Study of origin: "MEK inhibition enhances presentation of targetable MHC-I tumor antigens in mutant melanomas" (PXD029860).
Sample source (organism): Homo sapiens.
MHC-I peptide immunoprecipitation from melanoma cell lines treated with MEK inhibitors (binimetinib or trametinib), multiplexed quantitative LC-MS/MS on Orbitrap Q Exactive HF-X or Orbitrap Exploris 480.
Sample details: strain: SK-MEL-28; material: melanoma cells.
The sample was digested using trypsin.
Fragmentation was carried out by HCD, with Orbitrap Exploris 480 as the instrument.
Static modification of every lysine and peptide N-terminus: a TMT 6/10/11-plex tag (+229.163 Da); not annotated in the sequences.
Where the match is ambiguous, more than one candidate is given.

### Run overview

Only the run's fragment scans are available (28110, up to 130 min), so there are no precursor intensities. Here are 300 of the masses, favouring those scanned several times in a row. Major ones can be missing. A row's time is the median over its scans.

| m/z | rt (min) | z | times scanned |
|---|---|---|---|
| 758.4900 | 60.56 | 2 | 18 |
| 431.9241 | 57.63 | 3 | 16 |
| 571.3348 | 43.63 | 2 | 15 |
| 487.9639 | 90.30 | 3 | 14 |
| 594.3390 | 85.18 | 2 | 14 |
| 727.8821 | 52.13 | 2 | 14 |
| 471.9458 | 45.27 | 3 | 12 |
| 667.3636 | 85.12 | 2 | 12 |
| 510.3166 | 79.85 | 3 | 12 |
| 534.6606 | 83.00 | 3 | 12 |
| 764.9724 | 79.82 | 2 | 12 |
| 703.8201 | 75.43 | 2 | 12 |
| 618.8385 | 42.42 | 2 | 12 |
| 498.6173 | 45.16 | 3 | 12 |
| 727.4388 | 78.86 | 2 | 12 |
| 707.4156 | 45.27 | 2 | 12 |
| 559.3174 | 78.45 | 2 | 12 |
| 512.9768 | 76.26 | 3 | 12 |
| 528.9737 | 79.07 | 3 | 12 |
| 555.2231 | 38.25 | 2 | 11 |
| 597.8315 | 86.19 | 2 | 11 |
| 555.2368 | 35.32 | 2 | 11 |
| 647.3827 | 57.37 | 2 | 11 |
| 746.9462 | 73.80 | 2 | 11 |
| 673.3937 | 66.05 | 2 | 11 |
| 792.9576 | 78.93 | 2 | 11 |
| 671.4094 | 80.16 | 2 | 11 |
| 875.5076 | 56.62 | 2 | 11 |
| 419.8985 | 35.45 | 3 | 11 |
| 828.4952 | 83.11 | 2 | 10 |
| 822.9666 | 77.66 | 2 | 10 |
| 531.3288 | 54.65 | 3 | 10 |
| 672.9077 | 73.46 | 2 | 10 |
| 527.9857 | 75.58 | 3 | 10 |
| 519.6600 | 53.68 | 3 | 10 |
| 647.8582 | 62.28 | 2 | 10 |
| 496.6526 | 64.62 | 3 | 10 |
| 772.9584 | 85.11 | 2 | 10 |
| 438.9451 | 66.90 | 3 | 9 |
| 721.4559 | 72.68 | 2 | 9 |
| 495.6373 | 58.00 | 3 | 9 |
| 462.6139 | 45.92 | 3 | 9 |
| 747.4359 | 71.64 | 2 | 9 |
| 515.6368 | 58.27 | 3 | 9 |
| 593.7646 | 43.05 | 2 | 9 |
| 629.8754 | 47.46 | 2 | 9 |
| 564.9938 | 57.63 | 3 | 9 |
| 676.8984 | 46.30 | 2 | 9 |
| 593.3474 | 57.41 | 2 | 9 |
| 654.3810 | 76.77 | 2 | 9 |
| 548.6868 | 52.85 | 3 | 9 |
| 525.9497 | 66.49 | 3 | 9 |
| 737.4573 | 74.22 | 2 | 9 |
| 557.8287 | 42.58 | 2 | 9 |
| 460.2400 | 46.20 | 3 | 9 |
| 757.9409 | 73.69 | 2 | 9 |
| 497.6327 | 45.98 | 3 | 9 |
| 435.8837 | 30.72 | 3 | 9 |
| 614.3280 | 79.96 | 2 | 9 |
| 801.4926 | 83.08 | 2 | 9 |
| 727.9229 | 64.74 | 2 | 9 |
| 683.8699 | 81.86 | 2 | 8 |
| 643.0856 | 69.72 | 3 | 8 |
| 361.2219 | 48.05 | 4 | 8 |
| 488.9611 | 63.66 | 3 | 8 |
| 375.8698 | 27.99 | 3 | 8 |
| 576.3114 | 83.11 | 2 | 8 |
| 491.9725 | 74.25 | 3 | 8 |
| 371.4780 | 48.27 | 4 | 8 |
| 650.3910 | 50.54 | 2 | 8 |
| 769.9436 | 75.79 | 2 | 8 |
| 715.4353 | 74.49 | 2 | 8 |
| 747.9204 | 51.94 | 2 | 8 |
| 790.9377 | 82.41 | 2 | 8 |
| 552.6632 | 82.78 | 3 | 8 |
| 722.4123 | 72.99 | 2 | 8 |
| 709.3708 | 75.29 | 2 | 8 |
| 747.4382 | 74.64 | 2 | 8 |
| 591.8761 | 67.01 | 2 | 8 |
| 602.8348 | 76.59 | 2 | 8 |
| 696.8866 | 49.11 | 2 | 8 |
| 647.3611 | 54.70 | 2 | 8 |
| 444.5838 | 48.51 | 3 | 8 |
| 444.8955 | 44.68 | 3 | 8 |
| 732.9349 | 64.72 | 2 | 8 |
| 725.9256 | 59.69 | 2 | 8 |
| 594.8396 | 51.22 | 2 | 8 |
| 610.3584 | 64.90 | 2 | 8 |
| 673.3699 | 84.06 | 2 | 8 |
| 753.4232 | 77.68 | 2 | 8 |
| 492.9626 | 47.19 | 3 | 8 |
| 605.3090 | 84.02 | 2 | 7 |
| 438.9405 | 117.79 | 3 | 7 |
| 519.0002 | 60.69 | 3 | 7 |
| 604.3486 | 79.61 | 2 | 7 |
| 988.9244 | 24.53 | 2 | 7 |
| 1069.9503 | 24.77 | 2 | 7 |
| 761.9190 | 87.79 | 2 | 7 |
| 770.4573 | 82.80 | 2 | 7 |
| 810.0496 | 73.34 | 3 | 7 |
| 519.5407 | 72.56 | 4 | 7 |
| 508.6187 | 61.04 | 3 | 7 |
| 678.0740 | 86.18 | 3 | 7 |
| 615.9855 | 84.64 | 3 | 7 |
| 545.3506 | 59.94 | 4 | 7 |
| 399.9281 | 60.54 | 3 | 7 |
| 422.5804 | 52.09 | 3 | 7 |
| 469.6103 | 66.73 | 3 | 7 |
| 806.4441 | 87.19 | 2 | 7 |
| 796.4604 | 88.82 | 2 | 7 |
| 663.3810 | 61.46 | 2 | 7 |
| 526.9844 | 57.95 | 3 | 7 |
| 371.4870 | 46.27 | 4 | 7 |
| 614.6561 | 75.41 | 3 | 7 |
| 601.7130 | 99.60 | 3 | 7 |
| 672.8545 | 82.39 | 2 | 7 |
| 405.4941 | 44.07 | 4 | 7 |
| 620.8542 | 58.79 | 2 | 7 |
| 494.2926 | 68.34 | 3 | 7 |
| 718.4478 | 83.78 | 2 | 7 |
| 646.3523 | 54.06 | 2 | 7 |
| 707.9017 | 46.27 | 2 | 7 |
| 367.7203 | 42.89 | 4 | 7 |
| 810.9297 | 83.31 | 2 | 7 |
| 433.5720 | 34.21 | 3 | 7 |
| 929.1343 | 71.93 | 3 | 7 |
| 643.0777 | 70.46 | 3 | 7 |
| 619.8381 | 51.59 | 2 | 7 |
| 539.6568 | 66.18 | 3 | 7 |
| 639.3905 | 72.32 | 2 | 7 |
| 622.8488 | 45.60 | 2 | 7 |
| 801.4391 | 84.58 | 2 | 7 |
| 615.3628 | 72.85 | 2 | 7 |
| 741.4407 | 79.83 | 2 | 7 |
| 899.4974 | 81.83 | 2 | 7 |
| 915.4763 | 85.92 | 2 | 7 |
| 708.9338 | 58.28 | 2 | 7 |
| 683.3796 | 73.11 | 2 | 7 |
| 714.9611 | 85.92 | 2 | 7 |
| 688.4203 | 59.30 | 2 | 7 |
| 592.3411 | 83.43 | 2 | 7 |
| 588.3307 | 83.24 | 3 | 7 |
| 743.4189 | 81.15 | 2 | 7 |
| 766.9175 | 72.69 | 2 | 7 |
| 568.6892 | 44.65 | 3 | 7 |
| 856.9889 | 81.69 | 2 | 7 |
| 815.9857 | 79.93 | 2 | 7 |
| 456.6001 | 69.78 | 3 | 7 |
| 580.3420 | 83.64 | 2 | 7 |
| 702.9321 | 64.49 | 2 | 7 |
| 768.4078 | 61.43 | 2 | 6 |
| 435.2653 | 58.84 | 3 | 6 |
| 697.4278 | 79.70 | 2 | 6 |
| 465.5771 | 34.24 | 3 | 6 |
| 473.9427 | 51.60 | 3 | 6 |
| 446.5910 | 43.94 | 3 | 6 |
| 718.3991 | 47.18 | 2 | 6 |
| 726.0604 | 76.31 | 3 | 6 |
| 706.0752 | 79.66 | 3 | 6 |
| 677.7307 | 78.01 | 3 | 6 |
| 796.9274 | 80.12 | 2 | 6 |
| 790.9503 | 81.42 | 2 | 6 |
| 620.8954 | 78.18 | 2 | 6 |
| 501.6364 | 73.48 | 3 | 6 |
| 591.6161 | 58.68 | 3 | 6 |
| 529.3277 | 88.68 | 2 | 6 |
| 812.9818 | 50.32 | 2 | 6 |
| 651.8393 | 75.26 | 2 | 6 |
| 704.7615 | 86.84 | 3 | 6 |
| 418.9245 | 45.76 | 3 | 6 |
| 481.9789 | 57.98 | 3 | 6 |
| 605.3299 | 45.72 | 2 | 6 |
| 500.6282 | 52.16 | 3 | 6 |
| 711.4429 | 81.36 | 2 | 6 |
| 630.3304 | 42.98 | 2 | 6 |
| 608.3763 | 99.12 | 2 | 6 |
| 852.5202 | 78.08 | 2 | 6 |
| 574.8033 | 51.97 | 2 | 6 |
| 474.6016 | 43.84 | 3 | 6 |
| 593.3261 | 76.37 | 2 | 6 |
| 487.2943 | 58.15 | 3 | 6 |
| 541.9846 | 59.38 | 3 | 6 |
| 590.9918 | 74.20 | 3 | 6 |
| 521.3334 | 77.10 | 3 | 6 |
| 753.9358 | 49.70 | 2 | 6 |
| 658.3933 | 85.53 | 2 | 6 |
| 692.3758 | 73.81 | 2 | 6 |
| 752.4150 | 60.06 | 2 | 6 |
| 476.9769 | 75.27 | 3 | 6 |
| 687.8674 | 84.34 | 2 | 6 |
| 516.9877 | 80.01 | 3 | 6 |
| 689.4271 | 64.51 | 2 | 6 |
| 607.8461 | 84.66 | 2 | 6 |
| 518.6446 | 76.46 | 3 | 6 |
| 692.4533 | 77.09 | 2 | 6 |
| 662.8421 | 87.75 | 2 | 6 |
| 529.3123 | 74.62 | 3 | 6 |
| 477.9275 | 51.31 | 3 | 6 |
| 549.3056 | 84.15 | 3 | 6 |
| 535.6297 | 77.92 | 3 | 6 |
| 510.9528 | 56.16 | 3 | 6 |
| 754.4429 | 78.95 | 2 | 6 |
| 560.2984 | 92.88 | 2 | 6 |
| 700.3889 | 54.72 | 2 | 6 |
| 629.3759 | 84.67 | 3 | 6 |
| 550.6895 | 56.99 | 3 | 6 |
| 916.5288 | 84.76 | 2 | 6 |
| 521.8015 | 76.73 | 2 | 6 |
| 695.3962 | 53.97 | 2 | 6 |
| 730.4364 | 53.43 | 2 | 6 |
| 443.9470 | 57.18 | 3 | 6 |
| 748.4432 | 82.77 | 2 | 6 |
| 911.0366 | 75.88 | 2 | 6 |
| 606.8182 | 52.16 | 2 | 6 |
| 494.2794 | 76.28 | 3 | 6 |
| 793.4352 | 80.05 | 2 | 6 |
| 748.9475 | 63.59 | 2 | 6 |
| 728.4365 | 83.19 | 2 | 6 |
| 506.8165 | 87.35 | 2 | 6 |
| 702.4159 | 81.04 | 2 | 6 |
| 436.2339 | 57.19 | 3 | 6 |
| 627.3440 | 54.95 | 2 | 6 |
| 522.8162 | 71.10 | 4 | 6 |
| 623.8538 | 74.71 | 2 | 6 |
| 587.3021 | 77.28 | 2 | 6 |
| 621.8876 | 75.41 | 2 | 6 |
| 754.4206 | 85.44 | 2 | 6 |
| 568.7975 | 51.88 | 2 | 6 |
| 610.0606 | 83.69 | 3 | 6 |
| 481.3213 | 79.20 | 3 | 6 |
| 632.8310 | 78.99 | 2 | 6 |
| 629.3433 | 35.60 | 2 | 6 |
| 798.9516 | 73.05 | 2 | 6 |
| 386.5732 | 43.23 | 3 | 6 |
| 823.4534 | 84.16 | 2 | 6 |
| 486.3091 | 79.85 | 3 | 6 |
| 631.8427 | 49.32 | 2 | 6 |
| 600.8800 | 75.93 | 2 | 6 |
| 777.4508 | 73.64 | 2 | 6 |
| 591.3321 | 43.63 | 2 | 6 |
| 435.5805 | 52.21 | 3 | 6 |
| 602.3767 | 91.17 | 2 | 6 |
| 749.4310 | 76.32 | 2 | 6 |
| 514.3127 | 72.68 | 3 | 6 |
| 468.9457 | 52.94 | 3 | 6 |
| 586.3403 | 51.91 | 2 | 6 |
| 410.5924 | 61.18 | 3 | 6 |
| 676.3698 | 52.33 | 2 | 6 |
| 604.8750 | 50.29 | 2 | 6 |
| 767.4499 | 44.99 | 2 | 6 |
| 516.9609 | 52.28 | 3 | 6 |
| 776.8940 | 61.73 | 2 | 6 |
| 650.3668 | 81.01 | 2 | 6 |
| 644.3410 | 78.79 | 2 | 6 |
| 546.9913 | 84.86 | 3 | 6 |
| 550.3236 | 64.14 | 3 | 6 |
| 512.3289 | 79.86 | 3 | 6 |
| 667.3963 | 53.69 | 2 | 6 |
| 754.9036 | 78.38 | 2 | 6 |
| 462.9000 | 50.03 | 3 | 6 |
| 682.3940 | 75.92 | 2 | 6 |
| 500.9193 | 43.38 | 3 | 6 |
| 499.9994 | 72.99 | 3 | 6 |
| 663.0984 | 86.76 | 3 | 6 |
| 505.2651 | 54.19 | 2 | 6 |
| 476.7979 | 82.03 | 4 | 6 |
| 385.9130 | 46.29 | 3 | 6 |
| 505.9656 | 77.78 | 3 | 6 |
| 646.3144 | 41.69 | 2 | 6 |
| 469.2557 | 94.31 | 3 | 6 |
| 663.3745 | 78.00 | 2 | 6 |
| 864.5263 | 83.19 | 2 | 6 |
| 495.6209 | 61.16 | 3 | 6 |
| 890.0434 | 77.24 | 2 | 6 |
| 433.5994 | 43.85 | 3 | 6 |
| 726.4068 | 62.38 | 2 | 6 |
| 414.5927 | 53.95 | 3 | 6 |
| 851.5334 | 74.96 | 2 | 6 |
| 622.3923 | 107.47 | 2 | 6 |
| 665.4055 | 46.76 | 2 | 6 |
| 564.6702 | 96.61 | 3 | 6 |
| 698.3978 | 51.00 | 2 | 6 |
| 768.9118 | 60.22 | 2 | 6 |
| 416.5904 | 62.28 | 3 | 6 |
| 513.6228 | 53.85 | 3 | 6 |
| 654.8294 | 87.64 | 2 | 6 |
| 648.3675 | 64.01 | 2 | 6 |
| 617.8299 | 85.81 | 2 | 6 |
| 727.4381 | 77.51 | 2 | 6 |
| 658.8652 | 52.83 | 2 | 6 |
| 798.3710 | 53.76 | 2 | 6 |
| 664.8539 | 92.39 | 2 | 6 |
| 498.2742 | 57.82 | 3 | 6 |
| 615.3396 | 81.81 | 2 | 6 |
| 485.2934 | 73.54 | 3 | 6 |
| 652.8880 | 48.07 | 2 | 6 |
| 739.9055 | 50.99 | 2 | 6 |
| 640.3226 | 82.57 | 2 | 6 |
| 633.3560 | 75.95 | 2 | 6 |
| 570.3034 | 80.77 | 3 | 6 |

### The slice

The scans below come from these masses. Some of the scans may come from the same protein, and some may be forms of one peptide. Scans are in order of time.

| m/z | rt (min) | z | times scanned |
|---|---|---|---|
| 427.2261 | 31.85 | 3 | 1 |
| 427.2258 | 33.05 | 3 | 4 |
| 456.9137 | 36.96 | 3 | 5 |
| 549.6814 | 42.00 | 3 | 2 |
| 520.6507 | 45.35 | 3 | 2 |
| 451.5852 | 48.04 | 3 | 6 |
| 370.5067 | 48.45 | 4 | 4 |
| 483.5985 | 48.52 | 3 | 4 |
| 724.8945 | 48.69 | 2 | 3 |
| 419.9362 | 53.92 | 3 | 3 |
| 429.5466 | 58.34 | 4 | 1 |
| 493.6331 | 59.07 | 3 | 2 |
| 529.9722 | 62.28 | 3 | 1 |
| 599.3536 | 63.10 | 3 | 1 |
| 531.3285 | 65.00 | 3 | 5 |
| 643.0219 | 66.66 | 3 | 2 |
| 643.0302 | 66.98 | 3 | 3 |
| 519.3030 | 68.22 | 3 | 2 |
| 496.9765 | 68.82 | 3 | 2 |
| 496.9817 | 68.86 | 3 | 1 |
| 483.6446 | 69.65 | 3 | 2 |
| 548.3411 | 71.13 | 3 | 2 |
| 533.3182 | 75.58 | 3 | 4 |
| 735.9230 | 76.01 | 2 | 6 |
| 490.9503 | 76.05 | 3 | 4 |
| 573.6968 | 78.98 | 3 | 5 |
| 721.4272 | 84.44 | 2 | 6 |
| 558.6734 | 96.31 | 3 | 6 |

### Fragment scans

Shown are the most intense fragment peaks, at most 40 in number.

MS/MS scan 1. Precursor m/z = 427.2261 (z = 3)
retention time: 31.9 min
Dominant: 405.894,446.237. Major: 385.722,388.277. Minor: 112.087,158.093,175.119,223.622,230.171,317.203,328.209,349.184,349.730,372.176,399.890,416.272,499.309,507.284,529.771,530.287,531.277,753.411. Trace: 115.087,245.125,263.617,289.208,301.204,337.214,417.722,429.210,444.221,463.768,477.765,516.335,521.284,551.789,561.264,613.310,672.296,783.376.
Best candidate: SVM(+15.99)RDPSSR (99%)
Source protein: DNA replication licensing factor MCM5 (MCM5, P33992)
Fragment assignments: 175.12 y1 | 349.18 y3 | 446.24 y4 | 223.62 y4 2+ | 561.26 y5 | 317.20 b1 | 416.27 b2 | 417.72 b5 2+ | 158.09 y1-NH3 | 245.13 y2-NH3 | 429.21 y4-NH3 | 499.31 b3-CH4SO | 289.21 a1 | 388.28 a2 | 405.89 precursor-CH4SO 3+ | 112.09 imm. R-NH3 | 230.17 whole tag

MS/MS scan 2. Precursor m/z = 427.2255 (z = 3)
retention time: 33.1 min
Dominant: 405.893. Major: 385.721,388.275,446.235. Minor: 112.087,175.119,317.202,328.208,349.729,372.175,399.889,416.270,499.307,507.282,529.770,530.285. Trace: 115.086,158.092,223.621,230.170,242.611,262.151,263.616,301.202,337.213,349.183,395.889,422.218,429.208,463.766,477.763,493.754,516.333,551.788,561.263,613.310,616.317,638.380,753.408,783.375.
Same precursor as scan 1. Shared peaks include scan 1's b1, b2, y1, y3, y4, y4 2+ and y5.
Best candidate: SVM(+15.99)RDPSSR (99%)
Source protein: DNA replication licensing factor MCM5 (MCM5, P33992)
Fragment assignments: 175.12 y1 | 262.15 y2 | 349.18 y3 | 446.24 y4 | 223.62 y4 2+ | 561.26 y5 | 317.20 b1 | 416.27 b2 | 158.09 y1-NH3 | 429.21 y4-NH3 | 499.31 b3-CH4SO | 388.28 a2 | 405.89 precursor-CH4SO 3+ | 112.09 imm. R-NH3 | 230.17 whole tag

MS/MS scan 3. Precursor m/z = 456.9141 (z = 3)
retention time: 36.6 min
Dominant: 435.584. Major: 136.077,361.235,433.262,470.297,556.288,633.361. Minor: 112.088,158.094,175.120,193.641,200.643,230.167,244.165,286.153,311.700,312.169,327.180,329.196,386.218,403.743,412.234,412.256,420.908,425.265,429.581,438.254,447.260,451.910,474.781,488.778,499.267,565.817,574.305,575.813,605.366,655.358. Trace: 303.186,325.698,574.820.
Best candidate: RTYVGSM(+15.99)PGR (99%)
Source protein: Lon protease homolog 2, peroxisomal (LONP2, Q86WA8)
Fragment assignments: 175.12 y1 | 329.20 y3 | 193.64 b1 2+ | 244.17 b2 2+ | 325.70 b3 2+ | 403.74 b5 2+ | 447.26 b6 2+ | 158.09 y1-NH3 | 312.17 y3-NH3 | 412.23 y4-CH4SO | 499.27 y5-CH4SO | 556.29 y6-CH4SO | 655.36 y7-CH4SO | 470.30 b2-NH3 | 633.36 b3-NH3 | 438.25 b6-H2O 2+ | 435.58 precursor-CH4SO 3+ | 112.09 imm. R-NH3 | 136.08 imm. Y

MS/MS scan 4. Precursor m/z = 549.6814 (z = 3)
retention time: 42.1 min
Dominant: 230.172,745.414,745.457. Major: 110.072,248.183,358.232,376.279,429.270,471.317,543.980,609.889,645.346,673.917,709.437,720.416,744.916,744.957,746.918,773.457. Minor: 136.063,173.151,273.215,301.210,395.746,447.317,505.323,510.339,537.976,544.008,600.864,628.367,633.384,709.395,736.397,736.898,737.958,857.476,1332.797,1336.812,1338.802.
Best candidate: AQAQSQKAK (98%)
Source protein: Large ribosomal subunit protein eL34 (RPL34, P49207)
Fragment assignments: 376.28 y1 | 447.32 y2 | 510.34 y5 2+ | 609.89 y7 2+ | 673.92 y8 2+ | 301.21 b1 | 429.27 b2 | 628.37 b4 | 600.86 b7 2+ | 273.22 a1 | 544.01 precursor-NH3 3+ | 230.17 whole tag

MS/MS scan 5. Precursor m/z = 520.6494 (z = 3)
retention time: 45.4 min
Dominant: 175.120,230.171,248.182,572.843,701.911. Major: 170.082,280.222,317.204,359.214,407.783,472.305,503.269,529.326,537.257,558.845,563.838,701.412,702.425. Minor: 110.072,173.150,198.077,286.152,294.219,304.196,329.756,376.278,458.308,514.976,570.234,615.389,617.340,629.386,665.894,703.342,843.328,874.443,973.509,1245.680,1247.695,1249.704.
Best candidate: KVQENSIQR (98%)
Source protein: tRNA N(3)-cytidine methyltransferase METTL2A (METTL2A, Q96IZ6) (or a close relative)
Fragment assignments: 175.12 y1 | 617.34 y5 | 874.44 y7 | 973.51 y8 | 294.22 b1 2+ | 407.78 b3 2+ | 472.31 b4 2+ | 529.33 b5 2+ | 572.84 b6 2+ | 629.39 b7 2+ | 286.15 y2-NH3 | 563.84 b6-H2O 2+ | 514.98 precursor-NH3 3+ | 230.17 whole tag

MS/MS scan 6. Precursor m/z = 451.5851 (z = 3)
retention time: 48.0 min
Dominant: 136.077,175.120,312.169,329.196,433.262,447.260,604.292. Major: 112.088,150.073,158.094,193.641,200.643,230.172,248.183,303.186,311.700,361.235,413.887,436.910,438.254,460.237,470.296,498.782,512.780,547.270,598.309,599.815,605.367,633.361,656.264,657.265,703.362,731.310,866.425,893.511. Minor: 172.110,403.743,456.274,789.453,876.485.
Relative to scan 3, this peptide measures about 15.99 Da lighter. Shared peaks include scan 3's b1 2+, b5 2+, b6 2+, y1 and y3.
Best candidate: RTYVGSMPGR (99%)
Source protein: Lon protease homolog 2, peroxisomal (LONP2, Q86WA8)
Fragment assignments: 175.12 y1 | 329.20 y3 | 460.24 y4 | 547.27 y5 | 604.29 y6 | 703.36 y7 | 866.43 y8 | 193.64 b1 2+ | 403.74 b5 2+ | 893.51 b6 | 447.26 b6 2+ | 512.78 b7 2+ | 158.09 y1-NH3 | 312.17 y3-NH3 | 470.30 b2-NH3 | 633.36 b3-NH3 | 789.45 b5-NH3 | 876.49 b6-NH3 | 438.25 b6-H2O 2+ | 112.09 imm. R-NH3 | 136.08 imm. Y | 230.17 whole tag

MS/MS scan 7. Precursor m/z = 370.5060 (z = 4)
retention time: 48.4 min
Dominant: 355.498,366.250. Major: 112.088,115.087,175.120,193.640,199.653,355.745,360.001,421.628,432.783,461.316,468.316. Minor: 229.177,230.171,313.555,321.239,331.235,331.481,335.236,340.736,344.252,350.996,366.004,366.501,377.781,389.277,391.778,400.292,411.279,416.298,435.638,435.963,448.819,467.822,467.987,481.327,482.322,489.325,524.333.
Best candidate: RVIAIRPIRR (95%)
Source protein: Lon protease homolog 2, peroxisomal (LONP2, Q86WA8)
Fragment assignments: 175.12 y1 | 193.64 b1 2+ | 335.24 b4 2+ | 391.78 b5 2+ | 313.56 b6 3+ | 435.64 b9 3+ | 524.33 y4-NH3 | 432.78 y7-NH3 2+ | 489.33 y8-NH3 2+ | 468.32 b2-NH3 | 461.32 b6-NH3 2+ | 366.00 precursor-H2O 4+ | 366.25 precursor-NH3 4+ | 112.09 imm. R-NH3 | 230.17 whole tag | 366.50 precursor-NH3 4+ isotope

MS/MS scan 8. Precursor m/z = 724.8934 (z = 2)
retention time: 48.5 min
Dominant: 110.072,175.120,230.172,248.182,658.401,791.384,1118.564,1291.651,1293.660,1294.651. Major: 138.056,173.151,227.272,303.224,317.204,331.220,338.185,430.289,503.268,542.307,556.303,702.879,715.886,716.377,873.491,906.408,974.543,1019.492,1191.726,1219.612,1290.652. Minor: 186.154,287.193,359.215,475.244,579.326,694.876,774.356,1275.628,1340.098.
Best candidate: TVIDSQTHYR (99%)
Source protein: Transmembrane emp24 domain-containing protein 3 (TMED3, Q9Y3Q3)
Fragment assignments: 175.12 y1 | 338.19 y2 | 475.24 y3 | 791.38 y6 | 906.41 y7 | 1019.49 y8 | 1118.56 y9 | 331.22 b1 | 430.29 b2 | 658.40 b4 | 873.49 b6 | 974.54 b7 | 556.30 b8 2+ | 774.36 y6-NH3 | 303.22 a1 | 715.89 precursor-H2O 2+ | 716.38 precursor-NH3 2+ | 110.07 imm. H | 230.17 whole tag

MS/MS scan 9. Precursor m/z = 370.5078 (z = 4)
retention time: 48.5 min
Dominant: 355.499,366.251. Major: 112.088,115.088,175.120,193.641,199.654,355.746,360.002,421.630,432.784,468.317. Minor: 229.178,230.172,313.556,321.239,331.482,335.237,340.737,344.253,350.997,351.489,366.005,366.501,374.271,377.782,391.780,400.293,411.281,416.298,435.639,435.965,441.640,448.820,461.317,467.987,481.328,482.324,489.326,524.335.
Same precursor as scan 7 and at about the same time. Shared peaks include scan 7's b1 2+, b4 2+, b5 2+, b6 3+, b9 3+ and y1.
Best candidate: RVIAIRPIRR (95%)
Source protein: Lon protease homolog 2, peroxisomal (LONP2, Q86WA8)
Fragment assignments: 175.12 y1 | 193.64 b1 2+ | 335.24 b4 2+ | 391.78 b5 2+ | 313.56 b6 3+ | 435.64 b9 3+ | 524.34 y4-NH3 | 432.78 y7-NH3 2+ | 489.33 y8-NH3 2+ | 468.32 b2-NH3 | 461.32 b6-NH3 2+ | 366.01 precursor-H2O 4+ | 366.25 precursor-NH3 4+ | 112.09 imm. R-NH3 | 230.17 whole tag | 366.50 precursor-NH3 4+ isotope

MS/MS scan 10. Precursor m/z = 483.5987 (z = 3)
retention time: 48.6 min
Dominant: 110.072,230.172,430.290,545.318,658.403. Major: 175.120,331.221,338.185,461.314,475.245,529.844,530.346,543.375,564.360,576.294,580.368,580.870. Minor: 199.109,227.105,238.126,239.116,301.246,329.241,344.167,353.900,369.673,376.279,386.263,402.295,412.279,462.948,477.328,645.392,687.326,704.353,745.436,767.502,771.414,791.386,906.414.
The same neutral mass as scan 8, at another charge and at about the same time. The peaks in common include scan 8's b1, b2, b4, y1, y2, y3, y6 and y7.
Best candidate: TVIDSQTHYR (99%)
Source protein: Transmembrane emp24 domain-containing protein 3 (TMED3, Q9Y3Q3)
Fragment assignments: 175.12 y1 | 338.19 y2 | 475.25 y3 | 238.13 y3 2+ | 576.29 y4 | 704.35 y5 | 791.39 y6 | 906.41 y7 | 331.22 b1 | 430.29 b2 | 543.38 b3 | 658.40 b4 | 745.44 b5 | 687.33 y5-NH3 | 344.17 y5-NH3 2+ | 412.28 b2-H2O | 402.30 a2 | 239.12 internal-TH | 110.07 imm. H | 230.17 whole tag

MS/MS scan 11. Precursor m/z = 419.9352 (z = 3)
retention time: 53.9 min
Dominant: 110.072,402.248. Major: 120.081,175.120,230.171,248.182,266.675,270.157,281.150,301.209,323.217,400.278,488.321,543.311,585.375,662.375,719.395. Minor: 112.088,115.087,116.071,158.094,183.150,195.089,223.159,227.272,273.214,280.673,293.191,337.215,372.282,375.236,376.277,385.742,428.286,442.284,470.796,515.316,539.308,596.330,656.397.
Best candidate: RSSIPITVR (98%)
Source protein: DNA replication licensing factor MCM5 (MCM5, P33992)
Fragment assignments: 175.12 y1 | 375.24 y3 | 488.32 y4 | 585.38 y5 | 293.19 y5 2+ | 280.67 b3 2+ | 337.22 b4 2+ | 385.74 b5 2+ | 442.28 b6 2+ | 158.09 y1-NH3 | 543.31 b3-NH3 | 656.40 b4-NH3 | 112.09 imm. R-NH3 | 230.17 whole tag

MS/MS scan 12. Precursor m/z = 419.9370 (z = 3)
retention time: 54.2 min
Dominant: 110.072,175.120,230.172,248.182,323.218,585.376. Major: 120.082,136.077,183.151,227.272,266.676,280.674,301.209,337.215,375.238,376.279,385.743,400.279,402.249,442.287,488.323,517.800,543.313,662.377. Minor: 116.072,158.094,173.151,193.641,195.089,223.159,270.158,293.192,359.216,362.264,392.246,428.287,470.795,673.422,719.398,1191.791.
The same precursor as scan 11 and at about the same time. Shared peaks include that scan's b4 2+, b5 2+, b6 2+, y1, y3, y4, y5 and y5 2+.
Best candidate: RSSIPITVR (99%)
Source protein: DNA replication licensing factor MCM5 (MCM5, P33992)
Fragment assignments: 175.12 y1 | 375.24 y3 | 488.32 y4 | 585.38 y5 | 293.19 y5 2+ | 193.64 b1 2+ | 280.67 b3 2+ | 673.42 b4 | 337.22 b4 2+ | 385.74 b5 2+ | 442.29 b6 2+ | 158.09 y1-NH3 | 543.31 b3-NH3 | 230.17 whole tag

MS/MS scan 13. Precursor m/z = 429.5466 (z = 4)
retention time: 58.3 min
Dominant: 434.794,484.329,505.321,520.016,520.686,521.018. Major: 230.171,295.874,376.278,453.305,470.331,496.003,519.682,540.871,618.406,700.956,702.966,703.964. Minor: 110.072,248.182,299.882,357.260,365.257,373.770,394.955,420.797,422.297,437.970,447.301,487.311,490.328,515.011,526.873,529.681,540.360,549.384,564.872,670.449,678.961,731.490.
Best candidate: KAARVIIEK (95%)
Source protein: Small ribosomal subunit protein eS17 (RPS17, P08708)
Fragment assignments: 376.28 y1 | 505.32 y2 | 618.41 y3 | 731.49 y4 | 564.87 y8 2+ | 365.26 b3 2+ | 295.87 b4 3+ | 549.38 b6 2+ | 670.45 b8 2+ | 447.30 b8 3+ | 487.31 y2-H2O | 434.79 b4-NH3 2+ | 484.33 b5-NH3 2+ | 540.87 b6-NH3 2+ | 230.17 whole tag

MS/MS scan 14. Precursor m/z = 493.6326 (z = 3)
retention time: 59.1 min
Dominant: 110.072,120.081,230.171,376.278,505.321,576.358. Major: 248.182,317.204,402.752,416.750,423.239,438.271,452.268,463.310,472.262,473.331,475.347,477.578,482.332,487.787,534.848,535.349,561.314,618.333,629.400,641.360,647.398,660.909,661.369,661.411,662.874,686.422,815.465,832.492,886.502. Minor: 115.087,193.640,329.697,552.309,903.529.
Best candidate: RIFGEAAEK (99%)
Source protein: Neurofibromin (NF1, P21359)
Fragment assignments: 376.28 y1 | 505.32 y2 | 576.36 y3 | 647.40 y4 | 193.64 b1 2+ | 832.49 b5 | 416.75 b5 2+ | 903.53 b6 | 452.27 b6 2+ | 487.79 b7 2+ | 552.31 b8 2+ | 482.33 b2-NH3 | 629.40 b3-NH3 | 686.42 b4-NH3 | 815.47 b5-NH3 | 886.50 b6-NH3 | 120.08 imm. F | 230.17 whole tag

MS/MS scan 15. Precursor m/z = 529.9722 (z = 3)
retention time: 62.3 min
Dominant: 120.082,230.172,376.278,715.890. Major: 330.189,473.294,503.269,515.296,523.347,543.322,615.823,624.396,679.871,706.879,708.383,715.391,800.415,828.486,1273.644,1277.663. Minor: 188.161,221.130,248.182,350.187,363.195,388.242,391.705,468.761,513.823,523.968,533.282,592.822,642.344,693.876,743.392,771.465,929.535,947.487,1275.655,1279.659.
Best candidate: GTDRTGFTFK (99%)
Source protein: DNA replication licensing factor MCM5 (MCM5, P33992)
Fragment assignments: 376.28 y1 | 523.35 y2 | 624.40 y3 | 771.47 y4 | 828.49 y5 | 929.54 y6 | 543.32 y7 2+ | 388.24 b2 | 503.27 b3 | 330.19 b4 2+ | 533.28 b8 2+ | 642.34 b4-NH3 | 743.39 b5-NH3 | 800.42 b6-NH3 | 947.49 b7-NH3 | 523.97 precursor-H2O 3+ | 120.08 imm. F | 230.17 whole tag

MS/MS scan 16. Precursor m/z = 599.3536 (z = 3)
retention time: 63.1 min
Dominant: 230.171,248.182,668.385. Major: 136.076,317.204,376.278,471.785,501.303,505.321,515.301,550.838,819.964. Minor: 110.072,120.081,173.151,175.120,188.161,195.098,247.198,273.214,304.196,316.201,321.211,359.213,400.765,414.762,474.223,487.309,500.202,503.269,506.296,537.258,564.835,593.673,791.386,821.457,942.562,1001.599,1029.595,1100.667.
Best candidate: RLISENSVYEK (99%)
Source protein: Chromatin assembly factor 1 subunit A (CHAF1A, Q13111)
Fragment assignments: 376.28 y1 | 505.32 y2 | 668.39 y3 | 414.76 b5 2+ | 942.56 b6 | 471.79 b6 2+ | 1029.60 b7 | 515.30 b7 2+ | 564.84 b8 2+ | 487.31 y2-H2O | 506.30 b7-H2O 2+ | 1001.60 a7 | 593.67 precursor-NH3 3+ | 136.08 imm. Y | 230.17 whole tag

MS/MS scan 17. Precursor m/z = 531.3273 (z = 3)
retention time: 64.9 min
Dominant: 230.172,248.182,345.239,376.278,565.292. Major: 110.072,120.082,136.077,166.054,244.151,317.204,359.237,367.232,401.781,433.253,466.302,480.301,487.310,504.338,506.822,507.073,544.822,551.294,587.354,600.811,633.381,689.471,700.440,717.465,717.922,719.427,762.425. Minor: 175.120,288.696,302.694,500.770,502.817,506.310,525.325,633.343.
Best candidate: RAFLIEEQK (99%)
Source protein: Large ribosomal subunit protein eL34 (RPL34, P49207)
Fragment assignments: 376.28 y1 | 504.34 y2 | 633.38 y3 | 762.43 y4 | 302.69 b3 2+ | 717.47 b4 | 359.24 b4 2+ | 480.30 b6 2+ | 544.82 b7 2+ | 487.31 y2-NH3 | 587.35 b3-NH3 | 700.44 b4-NH3 | 689.47 a4 | 525.33 precursor-H2O 3+ | 120.08 imm. F | 230.17 whole tag

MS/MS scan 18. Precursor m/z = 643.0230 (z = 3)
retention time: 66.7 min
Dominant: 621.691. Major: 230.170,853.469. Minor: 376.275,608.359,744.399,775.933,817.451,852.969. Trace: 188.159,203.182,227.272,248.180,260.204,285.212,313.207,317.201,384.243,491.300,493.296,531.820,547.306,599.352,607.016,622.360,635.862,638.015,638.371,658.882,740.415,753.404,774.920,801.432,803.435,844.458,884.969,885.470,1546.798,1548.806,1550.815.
Best candidate: M(+15.99)AYTGKYFDK (99%)
Source protein: Transketolase (TKT, P29401)
Fragment assignments: 376.28 y1 | 491.30 y2 | 638.37 y3 | 801.43 y4 | 608.36 y6 2+ | 658.88 y7 2+ | 740.42 y8 2+ | 775.93 y9 2+ | 599.35 y6-H2O 2+ | 384.24 b2-CH4SO | 547.31 b3-CH4SO | 621.69 precursor-CH4SO 3+ | 230.17 whole tag

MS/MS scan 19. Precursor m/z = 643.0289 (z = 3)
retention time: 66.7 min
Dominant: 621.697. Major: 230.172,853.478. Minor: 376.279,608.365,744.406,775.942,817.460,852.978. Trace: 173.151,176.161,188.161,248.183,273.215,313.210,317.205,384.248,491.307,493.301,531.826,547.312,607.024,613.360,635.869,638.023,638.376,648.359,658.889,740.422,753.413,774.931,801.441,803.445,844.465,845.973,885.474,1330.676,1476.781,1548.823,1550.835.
The same precursor as scan 18 and at about the same time. Shared peaks include scan 18's y1, y2, y3, y4, y6 2+, y7 2+, y8 2+ and y9 2+.
Best candidate: M(+15.99)AYTGKYFDK (99%)
Source protein: Transketolase (TKT, P29401)
Fragment assignments: 376.28 y1 | 491.31 y2 | 638.38 y3 | 801.44 y4 | 608.37 y6 2+ | 658.89 y7 2+ | 740.42 y8 2+ | 775.94 y9 2+ | 384.25 b2-CH4SO | 547.31 b3-CH4SO | 648.36 b4-CH4SO | 621.70 precursor-CH4SO 3+ | 230.17 whole tag

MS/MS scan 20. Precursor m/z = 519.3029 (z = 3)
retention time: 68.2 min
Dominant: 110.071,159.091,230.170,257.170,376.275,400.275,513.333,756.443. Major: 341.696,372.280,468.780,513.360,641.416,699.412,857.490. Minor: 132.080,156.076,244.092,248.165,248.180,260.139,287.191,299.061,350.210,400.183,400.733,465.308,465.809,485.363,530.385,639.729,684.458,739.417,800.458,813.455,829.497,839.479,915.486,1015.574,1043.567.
Best candidate: GIIQDTWHK (99%)
Source protein: Ribosome-binding protein 1 (RRBP1, Q9P2E9)
Fragment assignments: 376.28 y1 | 513.33 y2 | 257.17 y2 2+ | 699.41 y3 | 350.21 y3 2+ | 800.46 y4 | 400.73 y4 2+ | 915.49 y5 | 287.19 b1 | 400.28 b2 | 513.36 b3 | 641.42 b4 | 756.44 b5 | 857.49 b6 | 1043.57 b7 | 341.70 y3-NH3 2+ | 739.42 b5-NH3 | 839.48 b6-H2O | 372.28 a2 | 485.36 a3 | 829.50 a6 | 1015.57 a7 | 244.09 internal-QD | 110.07 imm. H | 159.09 imm. W | 230.17 whole tag

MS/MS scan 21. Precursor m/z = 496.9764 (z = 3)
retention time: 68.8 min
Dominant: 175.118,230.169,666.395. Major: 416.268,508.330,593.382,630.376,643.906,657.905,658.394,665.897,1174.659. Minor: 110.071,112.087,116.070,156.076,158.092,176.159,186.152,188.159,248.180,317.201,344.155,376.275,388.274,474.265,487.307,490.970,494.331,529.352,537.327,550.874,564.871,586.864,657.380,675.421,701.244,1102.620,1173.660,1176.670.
Best candidate: SVLEKLGER (99%)
Source protein: Microtubule-associated protein 4 (MAP4, P27816)
Fragment assignments: 175.12 y1 | 474.27 y4 | 537.33 y7 2+ | 586.86 y8 2+ | 317.20 b1 | 416.27 b2 | 529.35 b3 | 658.39 b4 | 508.33 b5 2+ | 564.87 b6 2+ | 593.38 b7 2+ | 657.91 b8 2+ | 158.09 y1-NH3 | 344.16 y3-NH3 | 388.27 a2 | 490.97 precursor-H2O 3+ | 487.31 internal-EK | 112.09 imm. R-NH3 | 230.17 whole tag

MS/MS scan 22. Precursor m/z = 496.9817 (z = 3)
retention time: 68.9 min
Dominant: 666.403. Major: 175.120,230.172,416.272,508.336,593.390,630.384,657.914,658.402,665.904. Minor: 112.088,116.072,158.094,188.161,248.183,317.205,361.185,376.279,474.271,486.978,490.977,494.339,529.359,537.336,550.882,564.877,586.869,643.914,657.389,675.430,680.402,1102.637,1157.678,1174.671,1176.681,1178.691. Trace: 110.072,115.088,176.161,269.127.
Same precursor as scan 21 and at about the same time. The peaks in common include scan 21's b5 2+, b6 2+, b7 2+, b8 2+, y1, y4, y7 2+ and y8 2+.
Best candidate: SVLEKLGER (99%)
Source protein: Microtubule-associated protein 4 (MAP4, P27816)
Fragment assignments: 175.12 y1 | 361.19 y3 | 474.27 y4 | 537.34 y7 2+ | 586.87 y8 2+ | 317.21 b1 | 416.27 b2 | 529.36 b3 | 658.40 b4 | 508.34 b5 2+ | 564.88 b6 2+ | 593.39 b7 2+ | 657.91 b8 2+ | 158.09 y1-NH3 | 490.98 precursor-H2O 3+ | 112.09 imm. R-NH3 | 230.17 whole tag

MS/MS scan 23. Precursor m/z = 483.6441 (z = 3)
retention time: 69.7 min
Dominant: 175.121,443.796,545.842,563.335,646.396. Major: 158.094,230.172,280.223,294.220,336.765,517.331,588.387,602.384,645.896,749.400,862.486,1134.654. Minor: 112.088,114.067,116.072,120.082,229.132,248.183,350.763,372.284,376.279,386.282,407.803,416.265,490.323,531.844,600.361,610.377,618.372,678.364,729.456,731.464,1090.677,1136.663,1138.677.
Best candidate: KLADFGLAR (98%)
Source protein: Cyclin-dependent kinase 2 (CDK2, P24941) (or a close relative)
Fragment assignments: 175.12 y1 | 416.27 y4 | 563.34 y5 | 678.36 y6 | 749.40 y7 | 862.49 y8 | 294.22 b1 2+ | 350.76 b2 2+ | 386.28 b3 2+ | 443.80 b4 2+ | 517.33 b5 2+ | 1090.68 b6 | 545.84 b6 2+ | 602.38 b7 2+ | 158.09 y1-NH3 | 229.13 y2-NH3 | 112.09 imm. R-NH3 | 120.08 imm. F | 230.17 whole tag

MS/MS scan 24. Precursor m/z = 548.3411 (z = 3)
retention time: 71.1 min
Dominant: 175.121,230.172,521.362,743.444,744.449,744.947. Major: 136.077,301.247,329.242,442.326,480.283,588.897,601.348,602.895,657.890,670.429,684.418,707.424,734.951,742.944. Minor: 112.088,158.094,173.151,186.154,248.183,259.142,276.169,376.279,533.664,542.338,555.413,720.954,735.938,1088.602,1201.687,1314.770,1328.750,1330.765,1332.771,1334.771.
Best candidate: VIIEKYYTR (99%)
Source protein: Small ribosomal subunit protein eS17 (RPS17, P08708)
Fragment assignments: 175.12 y1 | 276.17 y2 | 480.28 y5 2+ | 1088.60 y6 | 1201.69 y7 | 601.35 y7 2+ | 1314.77 y8 | 657.89 y8 2+ | 329.24 b1 | 442.33 b2 | 555.41 b3 | 521.36 b5 2+ | 602.90 b6 2+ | 734.95 b8 2+ | 158.09 y1-NH3 | 259.14 y2-NH3 | 301.25 a1 | 542.34 precursor-H2O 3+ | 112.09 imm. R-NH3 | 136.08 imm. Y | 230.17 whole tag

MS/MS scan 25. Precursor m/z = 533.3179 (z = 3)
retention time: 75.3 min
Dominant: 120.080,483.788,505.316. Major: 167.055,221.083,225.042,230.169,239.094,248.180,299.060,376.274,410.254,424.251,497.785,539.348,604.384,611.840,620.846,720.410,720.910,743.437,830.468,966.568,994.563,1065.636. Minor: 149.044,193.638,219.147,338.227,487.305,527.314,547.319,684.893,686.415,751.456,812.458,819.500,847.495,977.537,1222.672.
Best candidate: RIGFGSFVEK (50%); else RLGFGSFVEK (50%)
Mass alone cannot separate the I and L versions.
Source protein: Integrin beta-1 (ITGB1, P05556) (or a close relative)
Fragment assignments for the first candidate: 376.27 y1 | 505.32 y2 | 604.38 y3 | 751.46 y4 | 193.64 b1 2+ | 847.50 b6 | 424.25 b6 2+ | 994.56 b7 | 497.79 b7 2+ | 547.32 b8 2+ | 1222.67 b9 | 611.84 b9 2+ | 487.31 y2-H2O | 539.35 b3-NH3 | 686.42 b4-NH3 | 743.44 b5-NH3 | 830.47 b6-NH3 | 977.54 b7-NH3 | 819.50 a6 | 966.57 a7 | 527.31 precursor-H2O 3+ | 120.08 imm. F | 230.17 whole tag

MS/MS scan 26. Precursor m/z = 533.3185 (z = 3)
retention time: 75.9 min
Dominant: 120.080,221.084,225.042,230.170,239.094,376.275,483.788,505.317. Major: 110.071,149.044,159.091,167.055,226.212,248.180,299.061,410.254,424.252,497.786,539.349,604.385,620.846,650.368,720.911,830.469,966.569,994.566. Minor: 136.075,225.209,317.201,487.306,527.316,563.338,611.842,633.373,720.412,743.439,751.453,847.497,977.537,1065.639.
Best candidate: RIGFGSFVEK (35%); else RLGFGSFVEK (35%)
Mass alone cannot separate the I and L versions.
Source protein: Integrin beta-1 (ITGB1, P05556) (or a close relative), if the peptide is right
Fragment assignments for the first candidate: 376.28 y1 | 505.32 y2 | 604.39 y3 | 751.45 y4 | 847.50 b6 | 424.25 b6 2+ | 994.57 b7 | 497.79 b7 2+ | 611.84 b9 2+ | 487.31 y2-H2O | 539.35 b3-NH3 | 743.44 b5-NH3 | 830.47 b6-NH3 | 977.54 b7-NH3 | 966.57 a7 | 527.32 precursor-H2O 3+ | 120.08 imm. F | 230.17 whole tag

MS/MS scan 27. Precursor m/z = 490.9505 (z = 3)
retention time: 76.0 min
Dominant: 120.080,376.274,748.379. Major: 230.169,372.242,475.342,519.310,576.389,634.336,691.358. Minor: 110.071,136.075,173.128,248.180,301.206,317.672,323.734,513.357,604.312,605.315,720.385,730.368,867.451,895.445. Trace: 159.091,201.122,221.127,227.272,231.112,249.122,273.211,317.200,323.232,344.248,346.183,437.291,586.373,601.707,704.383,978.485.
Best candidate: AAFDGGFTVK (99%)
Source protein: Lon protease homolog 2, peroxisomal (LONP2, Q86WA8)
Fragment assignments: 376.27 y1 | 475.34 y2 | 576.39 y3 | 301.21 b1 | 372.24 b2 | 519.31 b3 | 634.34 b4 | 691.36 b5 | 748.38 b6 | 895.45 b7 | 730.37 b6-H2O | 978.49 b8-H2O | 273.21 a1 | 344.25 a2 | 720.39 a6 | 867.45 a7 | 173.13 internal-TV-CO | 201.12 internal-TV | 221.13 internal-FT-CO | 231.11 internal-FT-H2O | 249.12 internal-FT | 120.08 imm. F | 230.17 whole tag

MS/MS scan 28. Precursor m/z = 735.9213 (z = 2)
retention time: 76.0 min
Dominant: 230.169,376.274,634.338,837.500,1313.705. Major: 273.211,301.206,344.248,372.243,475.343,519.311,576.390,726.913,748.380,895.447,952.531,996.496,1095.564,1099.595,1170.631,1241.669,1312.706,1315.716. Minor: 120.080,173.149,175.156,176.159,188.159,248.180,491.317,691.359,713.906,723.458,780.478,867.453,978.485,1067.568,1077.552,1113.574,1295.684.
The same neutral mass as scan 27, at another charge and at about the same time. Shared peaks include that scan's b3, b4, b5, b6, b7, y1, y2 and y3.
Best candidate: AAFDGGFTVK (99%)
Source protein: Lon protease homolog 2, peroxisomal (LONP2, Q86WA8)
Fragment assignments: 376.27 y1 | 475.34 y2 | 576.39 y3 | 723.46 y4 | 780.48 y5 | 837.50 y6 | 952.53 y7 | 1099.60 y8 | 1170.63 y9 | 301.21 b1 | 372.24 b2 | 519.31 b3 | 634.34 b4 | 691.36 b5 | 748.38 b6 | 895.45 b7 | 996.50 b8 | 1095.56 b9 | 978.49 b8-H2O | 1077.55 b9-H2O | 273.21 a1 | 344.25 a2 | 491.32 a3 | 867.45 a7 | 1067.57 a9 | 726.91 precursor-H2O 2+ | 120.08 imm. F | 230.17 whole tag

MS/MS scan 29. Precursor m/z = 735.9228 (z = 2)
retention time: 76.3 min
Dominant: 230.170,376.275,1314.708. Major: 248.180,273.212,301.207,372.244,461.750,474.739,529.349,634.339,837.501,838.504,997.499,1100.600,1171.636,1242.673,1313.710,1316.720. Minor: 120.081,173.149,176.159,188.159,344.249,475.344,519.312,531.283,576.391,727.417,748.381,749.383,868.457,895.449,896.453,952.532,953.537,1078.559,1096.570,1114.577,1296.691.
The same neutral mass as scan 27, in a different charge state and at about the same time. Recurring here: scan 27's b2, b3, b4, b6, b7, y1, y2 and y3.
Best candidate: AAFDGGFTVK (99%)
Source protein: Lon protease homolog 2, peroxisomal (LONP2, Q86WA8)
Fragment assignments: 376.28 y1 | 475.34 y2 | 576.39 y3 | 837.50 y6 | 952.53 y7 | 301.21 b1 | 372.24 b2 | 519.31 b3 | 634.34 b4 | 748.38 b6 | 895.45 b7 | 273.21 a1 | 344.25 a2 | 120.08 imm. F | 230.17 whole tag

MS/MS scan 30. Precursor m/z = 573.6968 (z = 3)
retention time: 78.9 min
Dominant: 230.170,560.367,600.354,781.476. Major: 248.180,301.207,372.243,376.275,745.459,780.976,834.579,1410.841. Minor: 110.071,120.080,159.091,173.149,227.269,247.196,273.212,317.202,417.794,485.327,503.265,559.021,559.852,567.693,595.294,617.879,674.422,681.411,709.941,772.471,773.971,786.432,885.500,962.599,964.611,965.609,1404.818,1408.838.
Best candidate: AALDWVTKK (99%)
Source protein: WD repeat-containing protein 46 (WDR46, O15213)
Fragment assignments: 376.28 y1 | 834.58 y3 | 417.79 y3 2+ | 560.37 y5 2+ | 617.88 y6 2+ | 674.42 y7 2+ | 709.94 y8 2+ | 301.21 b1 | 372.24 b2 | 485.33 b3 | 600.35 b4 | 786.43 b5 | 885.50 b6 | 273.21 a1 | 567.69 precursor-H2O 3+ | 159.09 imm. W | 230.17 whole tag

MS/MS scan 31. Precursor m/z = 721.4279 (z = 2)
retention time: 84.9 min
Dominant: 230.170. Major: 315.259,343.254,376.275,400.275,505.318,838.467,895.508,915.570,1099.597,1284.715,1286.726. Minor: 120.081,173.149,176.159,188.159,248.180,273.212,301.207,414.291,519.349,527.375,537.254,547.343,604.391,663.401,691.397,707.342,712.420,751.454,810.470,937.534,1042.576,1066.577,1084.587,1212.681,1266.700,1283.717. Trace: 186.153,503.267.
Best candidate: IGFGSFVEK (50%); else LGFGSFVEK (50%)
Mass alone cannot separate the I and L versions.
Source protein: Integrin beta-1 (ITGB1, P05556) (or a close relative)
Fragment assignments for the first candidate: 376.28 y1 | 505.32 y2 | 604.39 y3 | 751.45 y4 | 895.51 y6 | 1042.58 y7 | 1099.60 y8 | 343.25 b1 | 400.28 b2 | 547.34 b3 | 691.40 b5 | 838.47 b6 | 937.53 b7 | 1066.58 b8 | 315.26 a1 | 519.35 a3 | 663.40 a5 | 810.47 a6 | 712.42 precursor-H2O 2+ | 120.08 imm. F | 230.17 whole tag

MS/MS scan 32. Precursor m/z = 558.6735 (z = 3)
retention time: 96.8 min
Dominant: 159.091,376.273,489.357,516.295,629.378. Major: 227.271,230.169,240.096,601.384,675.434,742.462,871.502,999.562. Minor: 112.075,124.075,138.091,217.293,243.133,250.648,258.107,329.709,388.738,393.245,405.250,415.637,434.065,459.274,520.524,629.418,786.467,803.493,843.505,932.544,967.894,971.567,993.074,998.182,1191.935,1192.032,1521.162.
Best candidate: GTAGLLEQWLK (99%)
Source protein: Abasic site processing protein HMCES (HMCES, Q96FZ2)
Fragment assignments: 376.27 y1 | 489.36 y2 | 675.43 y3 | 803.49 y4 | 459.27 b3 | 516.30 b4 | 629.38 b5 | 742.46 b6 | 871.50 b7 | 999.56 b8 | 329.71 y3-NH3 2+ | 786.47 y4-NH3 | 601.38 a5 | 843.51 a7 | 971.57 a8 | 240.10 internal-EQ-H2O | 243.13 internal-LE | 258.11 internal-EQ | 159.09 imm. W | 230.17 whole tag

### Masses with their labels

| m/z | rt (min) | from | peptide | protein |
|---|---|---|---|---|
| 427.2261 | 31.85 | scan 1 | SVM(+15.99)RDPSSR | MCM5 |
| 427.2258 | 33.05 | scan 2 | SVM(+15.99)RDPSSR | MCM5 |
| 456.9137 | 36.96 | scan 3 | RTYVGSM(+15.99)PGR | LONP2 |
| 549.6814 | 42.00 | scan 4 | AQAQSQKAK | RPL34 |
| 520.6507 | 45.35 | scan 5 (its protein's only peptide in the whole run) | KVQENSIQR | METTL2A (or a close relative) (rests on one peptide) |
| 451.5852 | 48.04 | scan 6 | RTYVGSMPGR | LONP2 |
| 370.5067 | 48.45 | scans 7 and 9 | RVIAIRPIRR | LONP2 |
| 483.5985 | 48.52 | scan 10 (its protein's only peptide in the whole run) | TVIDSQTHYR | TMED3 (rests on one peptide) |
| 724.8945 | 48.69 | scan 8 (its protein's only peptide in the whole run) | TVIDSQTHYR | TMED3 (rests on one peptide) |
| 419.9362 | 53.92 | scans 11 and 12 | RSSIPITVR | MCM5 |
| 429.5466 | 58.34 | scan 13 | KAARVIIEK | RPS17 |
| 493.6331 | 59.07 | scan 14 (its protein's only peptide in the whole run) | RIFGEAAEK | NF1 (rests on one peptide) |
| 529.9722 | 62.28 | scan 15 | GTDRTGFTFK | MCM5 |
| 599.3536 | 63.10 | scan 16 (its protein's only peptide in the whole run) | RLISENSVYEK | CHAF1A (rests on one peptide) |
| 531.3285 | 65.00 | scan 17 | RAFLIEEQK | RPL34 |
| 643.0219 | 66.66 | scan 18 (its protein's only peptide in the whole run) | M(+15.99)AYTGKYFDK | TKT (rests on one peptide) |
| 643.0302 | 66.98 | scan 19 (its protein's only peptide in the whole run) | M(+15.99)AYTGKYFDK | TKT (rests on one peptide) |
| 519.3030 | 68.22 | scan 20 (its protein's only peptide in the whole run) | GIIQDTWHK | RRBP1 (rests on one peptide) |
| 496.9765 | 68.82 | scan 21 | SVLEKLGER | MAP4 |
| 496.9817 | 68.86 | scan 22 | SVLEKLGER | MAP4 |
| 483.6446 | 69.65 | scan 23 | KLADFGLAR | CDK2 (or a close relative) |
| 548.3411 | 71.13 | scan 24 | VIIEKYYTR | RPS17 |
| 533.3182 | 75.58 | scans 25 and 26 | RIGFGSFVEK (I or L uncertain) | ITGB1 (or a close relative) |
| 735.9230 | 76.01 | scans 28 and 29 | AAFDGGFTVK | LONP2 |
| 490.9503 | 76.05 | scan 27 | AAFDGGFTVK | LONP2 |
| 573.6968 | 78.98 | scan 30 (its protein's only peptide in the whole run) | AALDWVTKK | WDR46 (rests on one peptide) |
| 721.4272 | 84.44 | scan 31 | IGFGSFVEK (I or L uncertain) | ITGB1 (or a close relative) |
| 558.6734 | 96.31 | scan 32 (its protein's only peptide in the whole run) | GTAGLLEQWLK | HMCES (rests on one peptide) |

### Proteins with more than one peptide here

- Scans 1, 2, 11, 12 and 15: 3 peptides of DNA replication licensing factor MCM5 (MCM5, P33992). These scans cover residues 45-54, 417-425 and 603-611 of its 734 residues.
- Scans 3, 6, 7, 9, 27, 28 and 29: 3 peptides of Lon protease homolog 2, peroxisomal (LONP2, Q86WA8). These scans cover residues 241-250, 415-424 and 833-842 of its 852 residues.
- Scans 4 and 17: 2 peptides of Large ribosomal subunit protein eL34 (RPL34, P49207). These scans cover residues 93-101 and 109-117 of its 117 residues.
- Scans 13 and 24: 2 peptides of Small ribosomal subunit protein eS17 (RPS17, P08708). These scans cover residues 11-23 of its 135 residues.
- Scans 25 and 31: 2 peptides of Integrin beta-1 (ITGB1, P05556). These scans cover residues 181-190 of its 798 residues. Each could also come from a close relative. Scan 26 may belong here too.